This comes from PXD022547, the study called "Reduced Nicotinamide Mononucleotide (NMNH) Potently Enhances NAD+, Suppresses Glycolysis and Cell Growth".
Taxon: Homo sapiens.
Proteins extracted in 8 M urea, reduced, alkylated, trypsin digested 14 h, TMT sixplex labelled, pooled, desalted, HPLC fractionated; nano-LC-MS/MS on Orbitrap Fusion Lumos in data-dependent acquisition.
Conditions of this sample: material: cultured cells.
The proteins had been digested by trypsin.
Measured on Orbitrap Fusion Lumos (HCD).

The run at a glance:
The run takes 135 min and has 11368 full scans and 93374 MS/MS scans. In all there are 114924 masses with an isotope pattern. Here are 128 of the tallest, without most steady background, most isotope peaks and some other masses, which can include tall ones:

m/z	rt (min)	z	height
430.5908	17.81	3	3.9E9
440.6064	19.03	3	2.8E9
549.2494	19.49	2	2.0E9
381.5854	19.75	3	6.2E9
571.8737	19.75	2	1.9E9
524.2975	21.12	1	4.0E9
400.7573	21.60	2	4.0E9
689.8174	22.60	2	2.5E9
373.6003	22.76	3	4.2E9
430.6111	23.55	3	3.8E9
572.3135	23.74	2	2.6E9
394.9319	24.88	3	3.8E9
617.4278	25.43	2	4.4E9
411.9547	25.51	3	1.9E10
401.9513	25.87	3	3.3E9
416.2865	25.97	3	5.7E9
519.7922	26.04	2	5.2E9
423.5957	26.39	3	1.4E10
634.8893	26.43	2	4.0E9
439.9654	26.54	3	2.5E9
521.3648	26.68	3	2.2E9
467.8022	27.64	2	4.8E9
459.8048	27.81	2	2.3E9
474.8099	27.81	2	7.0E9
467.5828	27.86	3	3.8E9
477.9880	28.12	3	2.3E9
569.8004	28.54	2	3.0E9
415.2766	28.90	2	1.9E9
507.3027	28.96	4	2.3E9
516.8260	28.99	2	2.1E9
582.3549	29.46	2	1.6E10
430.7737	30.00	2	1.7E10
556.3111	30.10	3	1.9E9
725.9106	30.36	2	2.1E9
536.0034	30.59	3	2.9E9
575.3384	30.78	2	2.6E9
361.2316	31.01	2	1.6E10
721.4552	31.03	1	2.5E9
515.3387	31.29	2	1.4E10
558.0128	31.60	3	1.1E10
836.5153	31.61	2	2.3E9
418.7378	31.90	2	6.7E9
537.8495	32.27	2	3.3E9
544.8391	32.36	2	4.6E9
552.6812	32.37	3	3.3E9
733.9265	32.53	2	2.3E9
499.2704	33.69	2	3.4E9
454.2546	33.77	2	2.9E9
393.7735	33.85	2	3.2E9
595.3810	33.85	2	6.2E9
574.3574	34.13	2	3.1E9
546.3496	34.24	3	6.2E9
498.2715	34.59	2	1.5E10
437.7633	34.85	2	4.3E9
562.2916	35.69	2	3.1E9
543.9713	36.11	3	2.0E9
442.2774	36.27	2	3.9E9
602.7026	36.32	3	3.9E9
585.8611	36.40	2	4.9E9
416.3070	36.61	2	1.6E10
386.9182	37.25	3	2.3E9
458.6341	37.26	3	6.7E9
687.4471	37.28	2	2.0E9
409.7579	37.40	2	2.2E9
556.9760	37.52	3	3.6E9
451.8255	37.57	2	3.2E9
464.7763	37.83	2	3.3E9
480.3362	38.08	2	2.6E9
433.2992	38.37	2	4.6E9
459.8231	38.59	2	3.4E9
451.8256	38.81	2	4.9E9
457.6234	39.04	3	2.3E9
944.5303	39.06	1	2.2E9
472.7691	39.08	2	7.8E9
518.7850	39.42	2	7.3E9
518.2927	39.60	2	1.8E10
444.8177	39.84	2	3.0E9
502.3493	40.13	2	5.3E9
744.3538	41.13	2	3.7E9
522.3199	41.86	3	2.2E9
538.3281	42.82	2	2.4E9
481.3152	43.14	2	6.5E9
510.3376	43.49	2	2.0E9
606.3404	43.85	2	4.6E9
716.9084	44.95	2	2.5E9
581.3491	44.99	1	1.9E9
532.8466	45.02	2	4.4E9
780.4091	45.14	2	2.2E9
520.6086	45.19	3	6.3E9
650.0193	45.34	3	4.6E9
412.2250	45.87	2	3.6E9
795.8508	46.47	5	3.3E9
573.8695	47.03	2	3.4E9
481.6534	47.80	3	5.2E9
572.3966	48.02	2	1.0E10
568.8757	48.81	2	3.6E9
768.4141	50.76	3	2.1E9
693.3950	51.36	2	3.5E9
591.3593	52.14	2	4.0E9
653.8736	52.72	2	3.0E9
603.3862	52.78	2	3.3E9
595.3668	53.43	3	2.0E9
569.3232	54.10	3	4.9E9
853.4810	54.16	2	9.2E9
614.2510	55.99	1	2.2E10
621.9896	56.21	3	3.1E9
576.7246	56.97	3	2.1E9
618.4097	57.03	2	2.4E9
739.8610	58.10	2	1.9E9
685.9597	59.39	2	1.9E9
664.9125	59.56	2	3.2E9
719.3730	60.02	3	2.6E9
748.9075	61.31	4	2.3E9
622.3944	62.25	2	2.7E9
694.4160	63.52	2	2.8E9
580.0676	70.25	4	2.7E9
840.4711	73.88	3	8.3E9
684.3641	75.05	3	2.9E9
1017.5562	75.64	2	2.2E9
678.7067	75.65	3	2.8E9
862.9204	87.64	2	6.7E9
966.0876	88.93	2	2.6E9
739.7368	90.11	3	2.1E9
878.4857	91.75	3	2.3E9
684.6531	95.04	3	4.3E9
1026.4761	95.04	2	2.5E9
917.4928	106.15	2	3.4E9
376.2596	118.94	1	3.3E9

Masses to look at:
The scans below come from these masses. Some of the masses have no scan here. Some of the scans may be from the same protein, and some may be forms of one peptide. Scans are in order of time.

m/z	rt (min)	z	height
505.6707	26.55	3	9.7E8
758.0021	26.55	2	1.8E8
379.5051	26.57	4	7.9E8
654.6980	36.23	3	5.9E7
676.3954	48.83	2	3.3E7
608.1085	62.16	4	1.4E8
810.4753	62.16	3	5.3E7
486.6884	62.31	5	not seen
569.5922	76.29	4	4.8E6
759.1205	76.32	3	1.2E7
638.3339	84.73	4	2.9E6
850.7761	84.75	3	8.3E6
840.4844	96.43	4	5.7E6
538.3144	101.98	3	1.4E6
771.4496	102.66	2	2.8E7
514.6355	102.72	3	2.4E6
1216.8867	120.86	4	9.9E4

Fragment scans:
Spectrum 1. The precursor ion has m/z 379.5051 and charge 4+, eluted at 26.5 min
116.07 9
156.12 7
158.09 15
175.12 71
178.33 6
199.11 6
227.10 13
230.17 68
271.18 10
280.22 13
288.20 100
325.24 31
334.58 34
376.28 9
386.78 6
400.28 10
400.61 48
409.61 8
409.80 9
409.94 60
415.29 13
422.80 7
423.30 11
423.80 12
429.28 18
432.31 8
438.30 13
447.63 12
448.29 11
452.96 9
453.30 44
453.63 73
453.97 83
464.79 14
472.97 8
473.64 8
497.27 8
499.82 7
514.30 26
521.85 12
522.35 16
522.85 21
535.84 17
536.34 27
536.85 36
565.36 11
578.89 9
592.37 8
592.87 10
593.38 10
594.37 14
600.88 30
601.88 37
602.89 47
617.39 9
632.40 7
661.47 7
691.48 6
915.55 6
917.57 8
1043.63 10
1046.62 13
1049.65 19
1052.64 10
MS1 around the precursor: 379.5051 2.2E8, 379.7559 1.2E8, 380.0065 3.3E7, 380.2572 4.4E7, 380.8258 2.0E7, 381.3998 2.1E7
ID: [TMT6plex]-K[TMT6plex]GK[TMT6plex]PELR
Match confidence: strong, 95%
Other candidates: none
Explained peaks: 175.12: y1 | 288.20: y2 | 514.30: y4 | 464.79: y6++ | 334.58: b3+++ | 409.94: b5+++ | 158.09: y1-NH3 | 271.18: y2-NH3 | 497.27: y4-NH3 | 230.17: intact tag

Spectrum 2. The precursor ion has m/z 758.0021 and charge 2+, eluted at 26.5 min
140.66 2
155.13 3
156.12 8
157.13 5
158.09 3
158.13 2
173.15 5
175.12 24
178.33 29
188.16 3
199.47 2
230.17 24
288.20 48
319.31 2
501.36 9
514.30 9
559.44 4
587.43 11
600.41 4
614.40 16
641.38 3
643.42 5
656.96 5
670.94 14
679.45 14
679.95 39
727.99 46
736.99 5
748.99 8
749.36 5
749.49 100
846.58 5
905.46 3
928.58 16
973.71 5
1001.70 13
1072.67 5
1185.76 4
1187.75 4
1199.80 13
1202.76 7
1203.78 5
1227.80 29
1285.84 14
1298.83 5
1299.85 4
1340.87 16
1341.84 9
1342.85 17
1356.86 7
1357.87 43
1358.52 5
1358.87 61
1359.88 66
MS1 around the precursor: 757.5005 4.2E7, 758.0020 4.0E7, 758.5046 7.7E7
Same neutral mass as scan 1, in a different charge state and at about the same time. Recurring here: that scan's y1, y2 and y4.
ID: [TMT6plex]-K[TMT6plex]GK[TMT6plex]PELR
Match confidence: moderate, 75%
Other candidates: something else (very weak, 25%)
Explained peaks: 175.12: y1 | 288.20: y2 | 514.30: y4 | 928.58: y6 | 587.43: b1 | 1001.70: b3 | 1227.80: b5 | 614.40: b5++ | 670.94: b6++ | 158.09: y1-NH3 | 973.71: a3 | 1199.80: a5 | 748.99: p-H2O++ | 749.49: p-NH3++ | 641.38: int. GK[TMT6plex]PE | 230.17: intact tag

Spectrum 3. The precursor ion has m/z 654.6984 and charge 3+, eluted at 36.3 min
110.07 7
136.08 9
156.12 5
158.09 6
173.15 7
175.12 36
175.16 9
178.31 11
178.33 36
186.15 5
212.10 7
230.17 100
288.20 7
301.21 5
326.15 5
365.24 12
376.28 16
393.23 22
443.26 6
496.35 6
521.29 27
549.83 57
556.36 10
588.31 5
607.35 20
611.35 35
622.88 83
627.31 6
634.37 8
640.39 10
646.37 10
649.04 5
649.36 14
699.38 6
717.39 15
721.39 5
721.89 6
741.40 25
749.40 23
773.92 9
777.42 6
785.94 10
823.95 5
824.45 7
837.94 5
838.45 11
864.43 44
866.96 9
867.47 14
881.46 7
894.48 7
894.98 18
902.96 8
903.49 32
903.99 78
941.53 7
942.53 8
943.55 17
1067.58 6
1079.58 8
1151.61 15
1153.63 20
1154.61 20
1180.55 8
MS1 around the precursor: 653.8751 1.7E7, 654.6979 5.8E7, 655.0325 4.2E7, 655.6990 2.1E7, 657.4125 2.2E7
ID: [TMT6plex]-YQIDDK[TMT6plex]PNNQIR
Match confidence: very strong, 99%
Other candidates: none
Explained peaks: 175.12: y1 | 288.20: y2 | 741.40: y6 | 549.83: y7++ | 607.35: y8++ | 393.23: b1 | 521.29: b2 | 634.37: b3 | 749.40: b4 | 864.43: b5 | 611.35: b6++ | 773.92: b9++ | 837.94: b10++ | 894.48: b11++ | 158.09: y1-NH3 | 627.31: y5-NH3 | 365.24: a1 | 326.15: int. PNN | 136.08: imm Y | 230.17: intact tag

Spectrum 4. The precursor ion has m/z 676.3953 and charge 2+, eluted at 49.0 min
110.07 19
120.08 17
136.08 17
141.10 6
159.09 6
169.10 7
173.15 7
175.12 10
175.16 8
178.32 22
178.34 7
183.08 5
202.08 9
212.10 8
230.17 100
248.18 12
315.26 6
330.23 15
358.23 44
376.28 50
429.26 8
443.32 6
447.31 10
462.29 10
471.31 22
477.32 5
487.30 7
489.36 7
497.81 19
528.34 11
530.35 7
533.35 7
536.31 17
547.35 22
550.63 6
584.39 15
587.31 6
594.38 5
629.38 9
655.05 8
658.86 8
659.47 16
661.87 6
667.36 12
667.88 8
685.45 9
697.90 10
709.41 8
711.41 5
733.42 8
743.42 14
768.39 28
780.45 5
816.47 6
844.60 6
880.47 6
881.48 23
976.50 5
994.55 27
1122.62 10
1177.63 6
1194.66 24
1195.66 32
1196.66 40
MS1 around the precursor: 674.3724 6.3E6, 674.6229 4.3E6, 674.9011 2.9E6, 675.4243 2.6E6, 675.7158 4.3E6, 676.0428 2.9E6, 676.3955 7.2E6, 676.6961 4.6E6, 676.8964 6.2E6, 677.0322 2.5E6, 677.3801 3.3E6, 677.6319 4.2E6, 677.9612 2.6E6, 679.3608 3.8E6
ID: [TMT6plex]-QILTMC[Carbamidomethyl]K[TMT6plex]
Match confidence: very strong, 99%
Other candidates: none
Explained peaks: 376.28: y1 | 536.31: y2 | 768.39: y4 | 881.48: y5 | 994.55: y6 | 358.23: b1 | 471.31: b2 | 584.39: b3 | 685.45: b4 | 976.50: b6 | 330.23: a1 | 443.32: a2 | 667.88: p-NH3++ | 230.17: intact tag

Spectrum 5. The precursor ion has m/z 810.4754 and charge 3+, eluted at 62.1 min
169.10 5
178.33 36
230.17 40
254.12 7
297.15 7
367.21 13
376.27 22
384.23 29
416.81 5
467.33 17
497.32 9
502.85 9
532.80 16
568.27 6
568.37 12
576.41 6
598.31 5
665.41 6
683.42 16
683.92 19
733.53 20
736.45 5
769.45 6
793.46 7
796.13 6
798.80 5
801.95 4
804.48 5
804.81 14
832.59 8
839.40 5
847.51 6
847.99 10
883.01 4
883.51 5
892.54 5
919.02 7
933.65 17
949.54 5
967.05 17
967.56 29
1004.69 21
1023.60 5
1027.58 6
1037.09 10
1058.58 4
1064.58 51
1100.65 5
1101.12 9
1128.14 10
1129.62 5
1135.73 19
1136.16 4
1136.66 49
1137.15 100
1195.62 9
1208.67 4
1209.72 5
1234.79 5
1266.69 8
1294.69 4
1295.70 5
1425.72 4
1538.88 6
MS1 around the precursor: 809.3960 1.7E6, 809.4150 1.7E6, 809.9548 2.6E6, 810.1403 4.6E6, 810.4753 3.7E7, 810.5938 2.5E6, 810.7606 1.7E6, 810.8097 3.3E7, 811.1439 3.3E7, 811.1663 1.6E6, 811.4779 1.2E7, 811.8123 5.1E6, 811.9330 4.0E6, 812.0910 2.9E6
ID: LNRLPAAGVGDMVMATVK[TMT6plex]K[TMT6plex]
Match confidence: very strong, 99%
Other candidates: none
Explained peaks: 376.27: y1 | 733.53: y2 | 832.59: y3 | 416.81: y3++ | 933.65: y4 | 467.33: y4++ | 1004.69: y5 | 502.85: y5++ | 1135.73: y6 | 568.37: y6++ | 1234.79: y7 | 683.42: y8++ | 769.45: y10++ | 883.01: y13++ | 967.05: y15++ | 1023.60: y16++ | 384.23: b3 | 497.32: b4 | 665.41: b6 | 736.45: b7 | 793.46: b8 | 892.54: b9 | 1064.58: b11 | 532.80: b11++ | 1195.62: b12 | 598.31: b12++ | 1294.69: b13 | 1425.72: b14 | 1027.58: b18++ | 367.21: b3-NH3 | 1266.69: a13 | 804.48: p-H2O+++ | 804.81: p-NH3+++ | 169.10: int. PA | 297.15: int. PAAG | 230.17: intact tag | 683.92: y8++ 13C | 883.51: y13++ 13C | 967.56: y15++ 13C | 1295.70: b13 13C

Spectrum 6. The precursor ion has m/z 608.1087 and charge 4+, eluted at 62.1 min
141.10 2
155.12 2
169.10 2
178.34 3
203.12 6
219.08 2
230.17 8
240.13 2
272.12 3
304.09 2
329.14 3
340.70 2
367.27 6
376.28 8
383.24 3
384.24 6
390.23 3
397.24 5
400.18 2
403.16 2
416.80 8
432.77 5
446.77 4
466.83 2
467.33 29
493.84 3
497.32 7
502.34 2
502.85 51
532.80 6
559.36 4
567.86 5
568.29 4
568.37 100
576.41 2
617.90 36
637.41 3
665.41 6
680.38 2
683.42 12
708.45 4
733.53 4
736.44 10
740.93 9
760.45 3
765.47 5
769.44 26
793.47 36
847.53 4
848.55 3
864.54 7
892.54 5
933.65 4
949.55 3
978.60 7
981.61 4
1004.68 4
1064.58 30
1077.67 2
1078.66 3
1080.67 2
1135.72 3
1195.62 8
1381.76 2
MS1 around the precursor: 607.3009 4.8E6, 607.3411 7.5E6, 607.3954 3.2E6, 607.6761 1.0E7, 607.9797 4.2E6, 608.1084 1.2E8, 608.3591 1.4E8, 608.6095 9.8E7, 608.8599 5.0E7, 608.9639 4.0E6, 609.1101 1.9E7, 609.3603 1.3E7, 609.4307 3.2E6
Same neutral mass as scan 5, in a different charge state and at about the same time. Shared peaks include scan 5's y3++, y4, y4++, y5, y5++, y6++, y8++ and y10++.
ID: LNRLPAAGVGDMVMATVK[TMT6plex]K[TMT6plex]
Match confidence: very strong, 99%
Other candidates: none
Explained peaks: 376.28: y1 | 733.53: y2 | 367.27: y2++ | 416.80: y3++ | 933.65: y4 | 467.33: y4++ | 1004.68: y5 | 502.85: y5++ | 568.37: y6++ | 617.90: y7++ | 683.42: y8++ | 740.93: y9++ | 769.44: y10++ | 384.24: b3 | 497.32: b4 | 665.41: b6 | 736.44: b7 | 793.47: b8 | 397.24: b8++ | 892.54: b9 | 446.77: b9++ | 949.55: b10 | 1064.58: b11 | 532.80: b11++ | 1195.62: b12 | 493.84: y5-H2O++ | 559.36: y6-H2O++ | 760.45: y10-H2O++ | 637.41: a6 | 708.45: a7 | 765.47: a8 | 864.54: a9 | 141.10: int. PA-CO | 169.10: int. PA | 240.13: int. PAA | 272.12: int. VGD | 304.09: int. GDM | 329.14: int. GVGD | 403.16: int. VGDM | 230.17: intact tag

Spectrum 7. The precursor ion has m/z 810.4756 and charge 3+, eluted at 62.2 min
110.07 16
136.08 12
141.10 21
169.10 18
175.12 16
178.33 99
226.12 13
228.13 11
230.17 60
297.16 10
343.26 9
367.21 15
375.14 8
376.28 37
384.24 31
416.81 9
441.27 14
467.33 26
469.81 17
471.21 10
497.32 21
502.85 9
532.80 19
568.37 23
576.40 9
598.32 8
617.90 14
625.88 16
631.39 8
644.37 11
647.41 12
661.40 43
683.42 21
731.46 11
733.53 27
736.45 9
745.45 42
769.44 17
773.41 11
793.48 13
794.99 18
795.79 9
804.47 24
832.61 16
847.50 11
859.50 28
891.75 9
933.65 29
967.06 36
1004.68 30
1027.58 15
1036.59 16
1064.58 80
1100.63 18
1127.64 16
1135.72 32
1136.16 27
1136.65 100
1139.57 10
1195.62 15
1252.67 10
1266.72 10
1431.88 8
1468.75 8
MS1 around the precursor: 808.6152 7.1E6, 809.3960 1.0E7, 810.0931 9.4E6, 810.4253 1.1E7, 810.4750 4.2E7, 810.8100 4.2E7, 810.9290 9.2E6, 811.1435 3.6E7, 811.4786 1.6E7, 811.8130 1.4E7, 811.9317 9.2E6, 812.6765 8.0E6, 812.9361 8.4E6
The same precursor as scan 5 and at about the same time. The peaks in common include scan 5's y4++, y5, y5++, y6, y6++, y8++, y10++ and y15++.
ID: LNRLPAAGVGDMVMATVK[TMT6plex]K[TMT6plex]
Match confidence: very strong, 99%
Other candidates: none
Explained peaks: 376.28: y1 | 733.53: y2 | 832.61: y3 | 416.81: y3++ | 933.65: y4 | 467.33: y4++ | 1004.68: y5 | 502.85: y5++ | 1135.72: y6 | 568.37: y6++ | 617.90: y7++ | 683.42: y8++ | 769.44: y10++ | 847.50: y12++ | 967.06: y15++ | 228.13: b2 | 384.24: b3 | 497.32: b4 | 736.45: b7 | 793.48: b8 | 1064.58: b11 | 532.80: b11++ | 1195.62: b12 | 598.32: b12++ | 1027.58: b18++ | 367.21: b3-NH3 | 647.41: b6-H2O | 1036.59: a11 | 804.47: p-H2O+++ | 141.10: int. PA-CO | 169.10: int. PA | 297.16: int. PAAG | 230.17: intact tag

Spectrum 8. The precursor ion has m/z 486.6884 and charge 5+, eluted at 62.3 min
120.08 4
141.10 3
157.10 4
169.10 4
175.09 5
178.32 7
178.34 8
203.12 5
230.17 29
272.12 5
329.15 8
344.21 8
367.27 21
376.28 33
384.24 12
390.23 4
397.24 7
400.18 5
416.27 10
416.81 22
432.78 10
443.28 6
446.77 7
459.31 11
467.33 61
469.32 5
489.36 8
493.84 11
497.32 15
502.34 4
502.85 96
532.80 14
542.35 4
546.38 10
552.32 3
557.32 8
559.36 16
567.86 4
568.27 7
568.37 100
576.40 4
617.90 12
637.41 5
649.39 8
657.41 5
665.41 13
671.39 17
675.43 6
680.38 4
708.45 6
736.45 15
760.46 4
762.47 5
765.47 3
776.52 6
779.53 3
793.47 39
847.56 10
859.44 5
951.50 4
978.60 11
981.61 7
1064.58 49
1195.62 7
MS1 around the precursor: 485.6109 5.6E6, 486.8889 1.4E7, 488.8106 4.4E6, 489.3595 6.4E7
The same neutral mass as scan 6, in a different charge state and at about the same time. The peaks in common include scan 6's b12, y1, y2++, y3++, y4++, y5++, y6++ and y7++.
ID: LNRLPAAGVGDMVMATVK[TMT6plex]K[TMT6plex]
Match confidence: very strong, 99%
Other candidates: none
Explained peaks: 376.28: y1 | 367.27: y2++ | 416.81: y3++ | 467.33: y4++ | 502.85: y5++ | 568.37: y6++ | 617.90: y7++ | 384.24: b3 | 497.32: b4 | 665.41: b6 | 736.45: b7 | 793.47: b8 | 397.24: b8++ | 446.77: b9++ | 1064.58: b11 | 532.80: b11++ | 1195.62: b12 | 493.84: y5-H2O++ | 559.36: y6-H2O++ | 637.41: a6 | 708.45: a7 | 765.47: a8 | 141.10: int. PA-CO | 157.10: int. GV | 169.10: int. PA | 272.12: int. VGD | 329.15: int. GVGD | 230.17: intact tag

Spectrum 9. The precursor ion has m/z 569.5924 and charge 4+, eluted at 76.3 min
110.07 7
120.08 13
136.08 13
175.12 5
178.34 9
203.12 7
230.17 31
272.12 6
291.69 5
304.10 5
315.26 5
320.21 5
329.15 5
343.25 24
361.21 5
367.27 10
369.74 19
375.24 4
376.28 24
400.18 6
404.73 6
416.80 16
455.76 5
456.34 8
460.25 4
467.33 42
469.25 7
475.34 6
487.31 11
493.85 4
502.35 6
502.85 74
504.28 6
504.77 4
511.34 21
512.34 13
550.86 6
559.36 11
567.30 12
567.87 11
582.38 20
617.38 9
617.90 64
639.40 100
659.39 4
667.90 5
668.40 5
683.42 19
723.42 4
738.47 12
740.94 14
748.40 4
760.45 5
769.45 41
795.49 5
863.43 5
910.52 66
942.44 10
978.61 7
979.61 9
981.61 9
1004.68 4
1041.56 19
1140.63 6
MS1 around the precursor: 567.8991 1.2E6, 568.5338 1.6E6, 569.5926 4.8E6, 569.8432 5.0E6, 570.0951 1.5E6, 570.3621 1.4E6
Compared with scan 5, the neutral mass is about 154.06 Da lighter. The peaks in common include scan 5's y1, y3++, y4++, y5, y5++, y8++ and y10++. Shifted by that mass: that scan's b4 to 343.25 (b1 here), b6 to 511.34 (b3 here), b7 to 582.38 (b4 here), b8 to 639.40 (b5 here), b9 to 738.47 (b6 here).
ID: [TMT6plex]-LPAAGVGDMVMATVK[TMT6plex]K[TMT6plex]
Match confidence: very strong, 99%
Other candidates: none
Explained peaks: 376.28: y1 | 367.27: y2++ | 416.80: y3++ | 467.33: y4++ | 1004.68: y5 | 502.85: y5++ | 617.90: y7++ | 683.42: y8++ | 740.94: y9++ | 769.45: y10++ | 343.25: b1 | 511.34: b3 | 582.38: b4 | 639.40: b5 | 738.47: b6 | 795.49: b7 | 910.52: b8 | 1041.56: b9 | 1140.63: b10 | 493.85: y5-H2O++ | 559.36: y6-H2O++ | 760.45: y10-H2O++ | 315.26: a1 | 272.12: int. VGD | 304.10: int. GDM | 329.15: int. GVGD | 230.17: intact tag

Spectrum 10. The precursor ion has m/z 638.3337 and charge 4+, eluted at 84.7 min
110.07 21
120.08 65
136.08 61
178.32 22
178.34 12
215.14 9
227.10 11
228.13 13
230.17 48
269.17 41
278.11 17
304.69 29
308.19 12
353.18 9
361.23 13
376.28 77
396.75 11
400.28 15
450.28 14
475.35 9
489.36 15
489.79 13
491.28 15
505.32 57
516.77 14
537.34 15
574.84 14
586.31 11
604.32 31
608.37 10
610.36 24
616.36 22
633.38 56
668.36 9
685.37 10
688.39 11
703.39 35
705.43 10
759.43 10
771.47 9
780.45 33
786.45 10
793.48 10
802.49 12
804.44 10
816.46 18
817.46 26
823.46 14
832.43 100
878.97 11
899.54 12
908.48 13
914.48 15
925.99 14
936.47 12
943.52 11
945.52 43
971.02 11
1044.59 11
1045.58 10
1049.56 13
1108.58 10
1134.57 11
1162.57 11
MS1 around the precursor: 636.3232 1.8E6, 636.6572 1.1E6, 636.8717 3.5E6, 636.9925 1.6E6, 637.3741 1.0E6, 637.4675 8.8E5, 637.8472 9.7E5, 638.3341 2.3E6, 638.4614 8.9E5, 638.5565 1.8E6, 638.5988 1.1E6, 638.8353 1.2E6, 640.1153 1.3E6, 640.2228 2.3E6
ID: [TMT6plex]-TDGTVEIYNLSANYFQEK[TMT6plex]
Match confidence: very strong, 99%
Other candidates: none
Explained peaks: 376.28: y1 | 505.32: y2 | 633.38: y3 | 780.45: y4 | 943.52: y5 | 604.32: b4 | 703.39: b5 | 832.43: b6 | 945.52: b7 | 1108.58: b8 | 616.36: y3-NH3 | 308.19: y3-H2O++ | 586.31: b4-H2O | 685.37: b5-H2O | 804.44: a6 | 228.13: int. NL | 278.11: int. YN | 120.08: imm F | 136.08: imm Y | 230.17: intact tag

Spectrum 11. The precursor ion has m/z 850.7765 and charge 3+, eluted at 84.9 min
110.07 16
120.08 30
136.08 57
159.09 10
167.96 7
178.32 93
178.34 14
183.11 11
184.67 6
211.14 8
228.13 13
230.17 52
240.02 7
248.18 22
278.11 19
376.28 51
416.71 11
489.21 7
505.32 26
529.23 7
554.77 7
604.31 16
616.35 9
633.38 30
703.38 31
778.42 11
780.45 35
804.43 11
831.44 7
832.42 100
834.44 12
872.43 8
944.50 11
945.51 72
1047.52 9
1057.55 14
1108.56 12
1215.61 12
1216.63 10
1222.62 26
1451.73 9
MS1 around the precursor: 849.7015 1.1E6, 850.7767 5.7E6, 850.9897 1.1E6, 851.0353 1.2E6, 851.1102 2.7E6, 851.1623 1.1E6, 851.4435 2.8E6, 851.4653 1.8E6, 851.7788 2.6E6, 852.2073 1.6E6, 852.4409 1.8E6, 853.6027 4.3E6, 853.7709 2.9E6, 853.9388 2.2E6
Same neutral mass as scan 10, in a different charge state and at about the same time. The peaks in common include that scan's b5, b6, b7, b8, y1, y2, y3 and y4.
ID: [TMT6plex]-TDGTVEIYNLSANYFQEK[TMT6plex]
Match confidence: very strong, 99%
Other candidates: none
Explained peaks: 376.28: y1 | 505.32: y2 | 633.38: y3 | 780.45: y4 | 1057.55: y6 | 1215.61: y8 | 604.31: b4 | 703.38: b5 | 832.42: b6 | 945.51: b7 | 1108.56: b8 | 1222.62: b9 | 616.35: y3-NH3 | 804.43: a6 | 228.13: int. NL | 278.11: int. YN | 120.08: imm F | 136.08: imm Y | 230.17: intact tag

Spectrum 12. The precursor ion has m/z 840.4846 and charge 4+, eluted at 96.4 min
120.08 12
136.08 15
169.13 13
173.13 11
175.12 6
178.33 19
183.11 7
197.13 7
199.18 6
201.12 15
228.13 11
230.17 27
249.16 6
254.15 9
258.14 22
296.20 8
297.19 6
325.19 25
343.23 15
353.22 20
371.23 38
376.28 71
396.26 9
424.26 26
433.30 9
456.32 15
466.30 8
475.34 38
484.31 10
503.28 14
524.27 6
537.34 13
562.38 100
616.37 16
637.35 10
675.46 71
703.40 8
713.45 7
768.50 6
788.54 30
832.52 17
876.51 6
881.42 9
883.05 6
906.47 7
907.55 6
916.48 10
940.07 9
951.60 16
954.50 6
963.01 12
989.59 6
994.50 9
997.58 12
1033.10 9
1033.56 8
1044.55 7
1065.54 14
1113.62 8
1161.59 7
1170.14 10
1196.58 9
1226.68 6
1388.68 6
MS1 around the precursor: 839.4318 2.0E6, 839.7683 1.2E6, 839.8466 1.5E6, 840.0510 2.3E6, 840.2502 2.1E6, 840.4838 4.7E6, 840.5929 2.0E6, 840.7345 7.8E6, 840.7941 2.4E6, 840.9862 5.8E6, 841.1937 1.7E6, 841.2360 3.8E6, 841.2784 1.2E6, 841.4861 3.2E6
ID: ISLGLPVGAVINC[Carbamidomethyl]ADNTGAK[TMT6plex]NLYIISVK[TMT6plex]
Match confidence: very strong, 99%
Other candidates: none
Explained peaks: 376.28: y1 | 475.34: y2 | 562.38: y3 | 675.46: y4 | 788.54: y5 | 951.60: y6 | 768.50: y9++ | 832.52: y11++ | 883.05: y12++ | 940.07: y13++ | 997.58: y14++ | 1033.10: y15++ | 1170.14: y17++ | 1226.68: y18++ | 201.12: b2 | 371.23: b4 | 484.31: b5 | 907.55: b10 | 183.11: b2-H2O | 296.20: b3-H2O | 353.22: b4-H2O | 466.30: b5-H2O | 173.13: a2 | 343.23: a4 | 456.32: a5 | 169.13: int. PV-CO | 197.13: int. PV | 228.13: int. IN | 254.15: int. PVG | 258.14: int. SLG | 325.19: int. PVGA | 424.26: int. PVGAV | 537.34: int. PVGAVI | 136.08: imm Y | 230.17: intact tag

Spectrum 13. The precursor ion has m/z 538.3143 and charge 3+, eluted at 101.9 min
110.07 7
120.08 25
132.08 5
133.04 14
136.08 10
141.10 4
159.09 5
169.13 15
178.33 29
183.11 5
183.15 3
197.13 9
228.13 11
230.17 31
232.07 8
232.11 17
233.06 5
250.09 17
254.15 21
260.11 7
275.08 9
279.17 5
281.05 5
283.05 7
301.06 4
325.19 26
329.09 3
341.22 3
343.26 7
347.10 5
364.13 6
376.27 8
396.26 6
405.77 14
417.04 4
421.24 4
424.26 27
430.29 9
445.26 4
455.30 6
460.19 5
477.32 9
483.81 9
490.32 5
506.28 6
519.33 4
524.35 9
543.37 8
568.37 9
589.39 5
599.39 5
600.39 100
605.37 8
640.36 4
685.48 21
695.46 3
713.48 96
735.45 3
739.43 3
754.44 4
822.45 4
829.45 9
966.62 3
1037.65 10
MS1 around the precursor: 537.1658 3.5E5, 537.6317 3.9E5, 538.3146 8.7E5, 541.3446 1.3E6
ID: [TMT6plex]-ISLGLPVGAVINC[Carbamidomethyl]A
Match confidence: very strong, 99%
Other candidates: none
Explained peaks: 250.09: y2 | 364.13: y3 | 343.26: b1 | 430.29: b2 | 543.37: b3 | 600.39: b4 | 713.48: b5 | 966.62: b8 | 1037.65: b9 | 232.07: y2-H2O | 347.10: y3-NH3 | 460.19: y4-NH3 | 695.46: b5-H2O | 685.48: a5 | 228.13: int. VGA | 254.15: int. PVG | 325.19: int. PVGA | 341.22: int. GAVI | 424.26: int. PVGAV | 133.04: imm C(cam) | 230.17: intact tag

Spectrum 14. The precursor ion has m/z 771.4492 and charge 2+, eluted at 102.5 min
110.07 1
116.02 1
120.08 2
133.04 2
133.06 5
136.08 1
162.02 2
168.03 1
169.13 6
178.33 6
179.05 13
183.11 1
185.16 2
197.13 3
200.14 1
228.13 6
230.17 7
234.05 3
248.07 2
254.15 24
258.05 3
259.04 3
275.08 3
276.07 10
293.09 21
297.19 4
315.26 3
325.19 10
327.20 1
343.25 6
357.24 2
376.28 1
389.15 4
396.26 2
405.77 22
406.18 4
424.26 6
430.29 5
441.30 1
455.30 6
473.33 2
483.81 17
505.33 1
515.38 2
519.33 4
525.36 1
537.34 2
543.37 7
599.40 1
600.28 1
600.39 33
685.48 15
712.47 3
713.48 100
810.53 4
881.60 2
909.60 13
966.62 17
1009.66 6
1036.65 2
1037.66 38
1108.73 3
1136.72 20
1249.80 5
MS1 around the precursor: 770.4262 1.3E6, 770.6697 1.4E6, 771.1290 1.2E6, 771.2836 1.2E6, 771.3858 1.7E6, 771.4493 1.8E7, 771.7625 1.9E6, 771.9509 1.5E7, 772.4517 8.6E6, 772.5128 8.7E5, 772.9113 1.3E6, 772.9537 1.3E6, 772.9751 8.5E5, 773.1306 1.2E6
Relative to scan 13, this peptide measures about 71.04 Da lighter. Shared peaks include scan 13's b1, b2, b3, b4, b5, b8 and b9. Moved by the same mass: that scan's y2 to 179.05 (y1 here), y3 to 293.09 (y2 here).
ID: [TMT6plex]-ISLGLPVGAVINC[Carbamidomethyl]
Match confidence: very strong, 99%
Other candidates: none
Explained peaks: 179.05: y1 | 293.09: y2 | 406.18: y3 | 343.25: b1 | 430.29: b2 | 543.37: b3 | 600.39: b4 | 713.48: b5 | 810.53: b6 | 909.60: b7 | 966.62: b8 | 1037.66: b9 | 1136.72: b10 | 1249.80: b11 | 275.08: y2-H2O | 276.07: y2-NH3 | 389.15: y3-NH3 | 525.36: b3-H2O | 315.26: a1 | 515.38: a3 | 685.48: a5 | 881.60: a7 | 1009.66: a9 | 1108.73: a10 | 169.13: int. PV-CO | 197.13: int. PV | 200.14: int. IN-CO | 228.13: int. IN | 254.15: int. PVG | 325.19: int. PVGA | 327.20: int. VIN | 424.26: int. PVGAV | 537.34: int. PVGAVI | 133.04: imm C(cam) | 230.17: intact tag

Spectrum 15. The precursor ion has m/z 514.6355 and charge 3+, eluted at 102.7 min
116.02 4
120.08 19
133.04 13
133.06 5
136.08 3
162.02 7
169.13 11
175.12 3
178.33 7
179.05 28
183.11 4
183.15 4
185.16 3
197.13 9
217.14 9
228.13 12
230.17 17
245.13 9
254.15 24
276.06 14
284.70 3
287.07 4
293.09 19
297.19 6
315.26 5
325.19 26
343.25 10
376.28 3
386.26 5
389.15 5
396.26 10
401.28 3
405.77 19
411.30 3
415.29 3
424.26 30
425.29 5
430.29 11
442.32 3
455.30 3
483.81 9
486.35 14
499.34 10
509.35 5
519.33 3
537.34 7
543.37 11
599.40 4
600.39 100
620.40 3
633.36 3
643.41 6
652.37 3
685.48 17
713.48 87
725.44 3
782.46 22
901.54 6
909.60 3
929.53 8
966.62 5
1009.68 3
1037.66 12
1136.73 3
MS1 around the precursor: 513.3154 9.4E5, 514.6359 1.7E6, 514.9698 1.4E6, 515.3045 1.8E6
Same neutral mass as scan 14, in a different charge state and at about the same time. Shared peaks include that scan's b4, b5, b7, b8, b9, b10, y1 and y2.
ID: [TMT6plex]-ISLGLPVGAVINC[Carbamidomethyl]
Match confidence: very strong, 99%
Other candidates: none
Explained peaks: 179.05: y1 | 293.09: y2 | 343.25: b1 | 430.29: b2 | 543.37: b3 | 600.39: b4 | 713.48: b5 | 909.60: b7 | 966.62: b8 | 1037.66: b9 | 1136.73: b10 | 276.06: y2-NH3 | 389.15: y3-NH3 | 315.26: a1 | 685.48: a5 | 169.13: int. PV-CO | 197.13: int. PV | 228.13: int. IN | 254.15: int. PVG | 325.19: int. PVGA | 424.26: int. PVGAV | 537.34: int. PVGAVI | 133.04: imm C(cam) | 230.17: intact tag

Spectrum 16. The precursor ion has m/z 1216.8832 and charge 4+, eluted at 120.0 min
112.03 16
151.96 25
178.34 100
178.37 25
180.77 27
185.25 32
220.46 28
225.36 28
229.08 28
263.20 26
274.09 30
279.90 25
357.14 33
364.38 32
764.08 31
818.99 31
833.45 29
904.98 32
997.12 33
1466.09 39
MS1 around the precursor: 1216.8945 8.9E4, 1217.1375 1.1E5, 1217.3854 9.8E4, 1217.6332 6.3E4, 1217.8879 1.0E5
ID: not identified

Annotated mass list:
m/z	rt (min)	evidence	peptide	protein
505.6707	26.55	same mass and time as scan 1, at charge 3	[TMT6plex]-K[TMT6plex]GK[TMT6plex]PELR	RPL23
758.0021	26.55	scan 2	[TMT6plex]-K[TMT6plex]GK[TMT6plex]PELR (uncertain)	RPL23, if the peptide is right
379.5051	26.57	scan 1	[TMT6plex]-K[TMT6plex]GK[TMT6plex]PELR	RPL23
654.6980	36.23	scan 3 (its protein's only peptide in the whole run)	[TMT6plex]-YQIDDK[TMT6plex]PNNQIR	MRPS30 (rests on one peptide)
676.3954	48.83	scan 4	[TMT6plex]-QILTMC[Carbamidomethyl]K[TMT6plex]	RAI14
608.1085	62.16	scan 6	LNRLPAAGVGDMVMATVK[TMT6plex]K[TMT6plex]	RPL23
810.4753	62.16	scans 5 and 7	LNRLPAAGVGDMVMATVK[TMT6plex]K[TMT6plex]	RPL23
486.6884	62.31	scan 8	LNRLPAAGVGDMVMATVK[TMT6plex]K[TMT6plex]	RPL23
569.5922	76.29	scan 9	[TMT6plex]-LPAAGVGDMVMATVK[TMT6plex]K[TMT6plex]	RPL23
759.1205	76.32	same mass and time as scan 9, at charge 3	[TMT6plex]-LPAAGVGDMVMATVK[TMT6plex]K[TMT6plex]	RPL23
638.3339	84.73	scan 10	[TMT6plex]-TDGTVEIYNLSANYFQEK[TMT6plex]	UTP4
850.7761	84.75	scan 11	[TMT6plex]-TDGTVEIYNLSANYFQEK[TMT6plex]	UTP4
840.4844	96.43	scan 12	ISLGLPVGAVINC[Carbamidomethyl]ADNTGAK[TMT6plex]NLYIISVK[TMT6plex]	RPL23
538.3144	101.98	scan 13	[TMT6plex]-ISLGLPVGAVINC[Carbamidomethyl]A	RPL23
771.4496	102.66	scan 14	[TMT6plex]-ISLGLPVGAVINC[Carbamidomethyl]	RPL23
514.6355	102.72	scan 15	[TMT6plex]-ISLGLPVGAVINC[Carbamidomethyl]	RPL23
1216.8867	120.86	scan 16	unlabelled	-

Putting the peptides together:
- Scans 1, 5, 6, 7, 8, 9, 12, 13, 14 and 15: 6 peptides of Large ribosomal subunit protein uL14 (RPL23, P62829). These scans cover residues 16-43 and 49-73 of its 140 residues. Scan 2 may belong here too.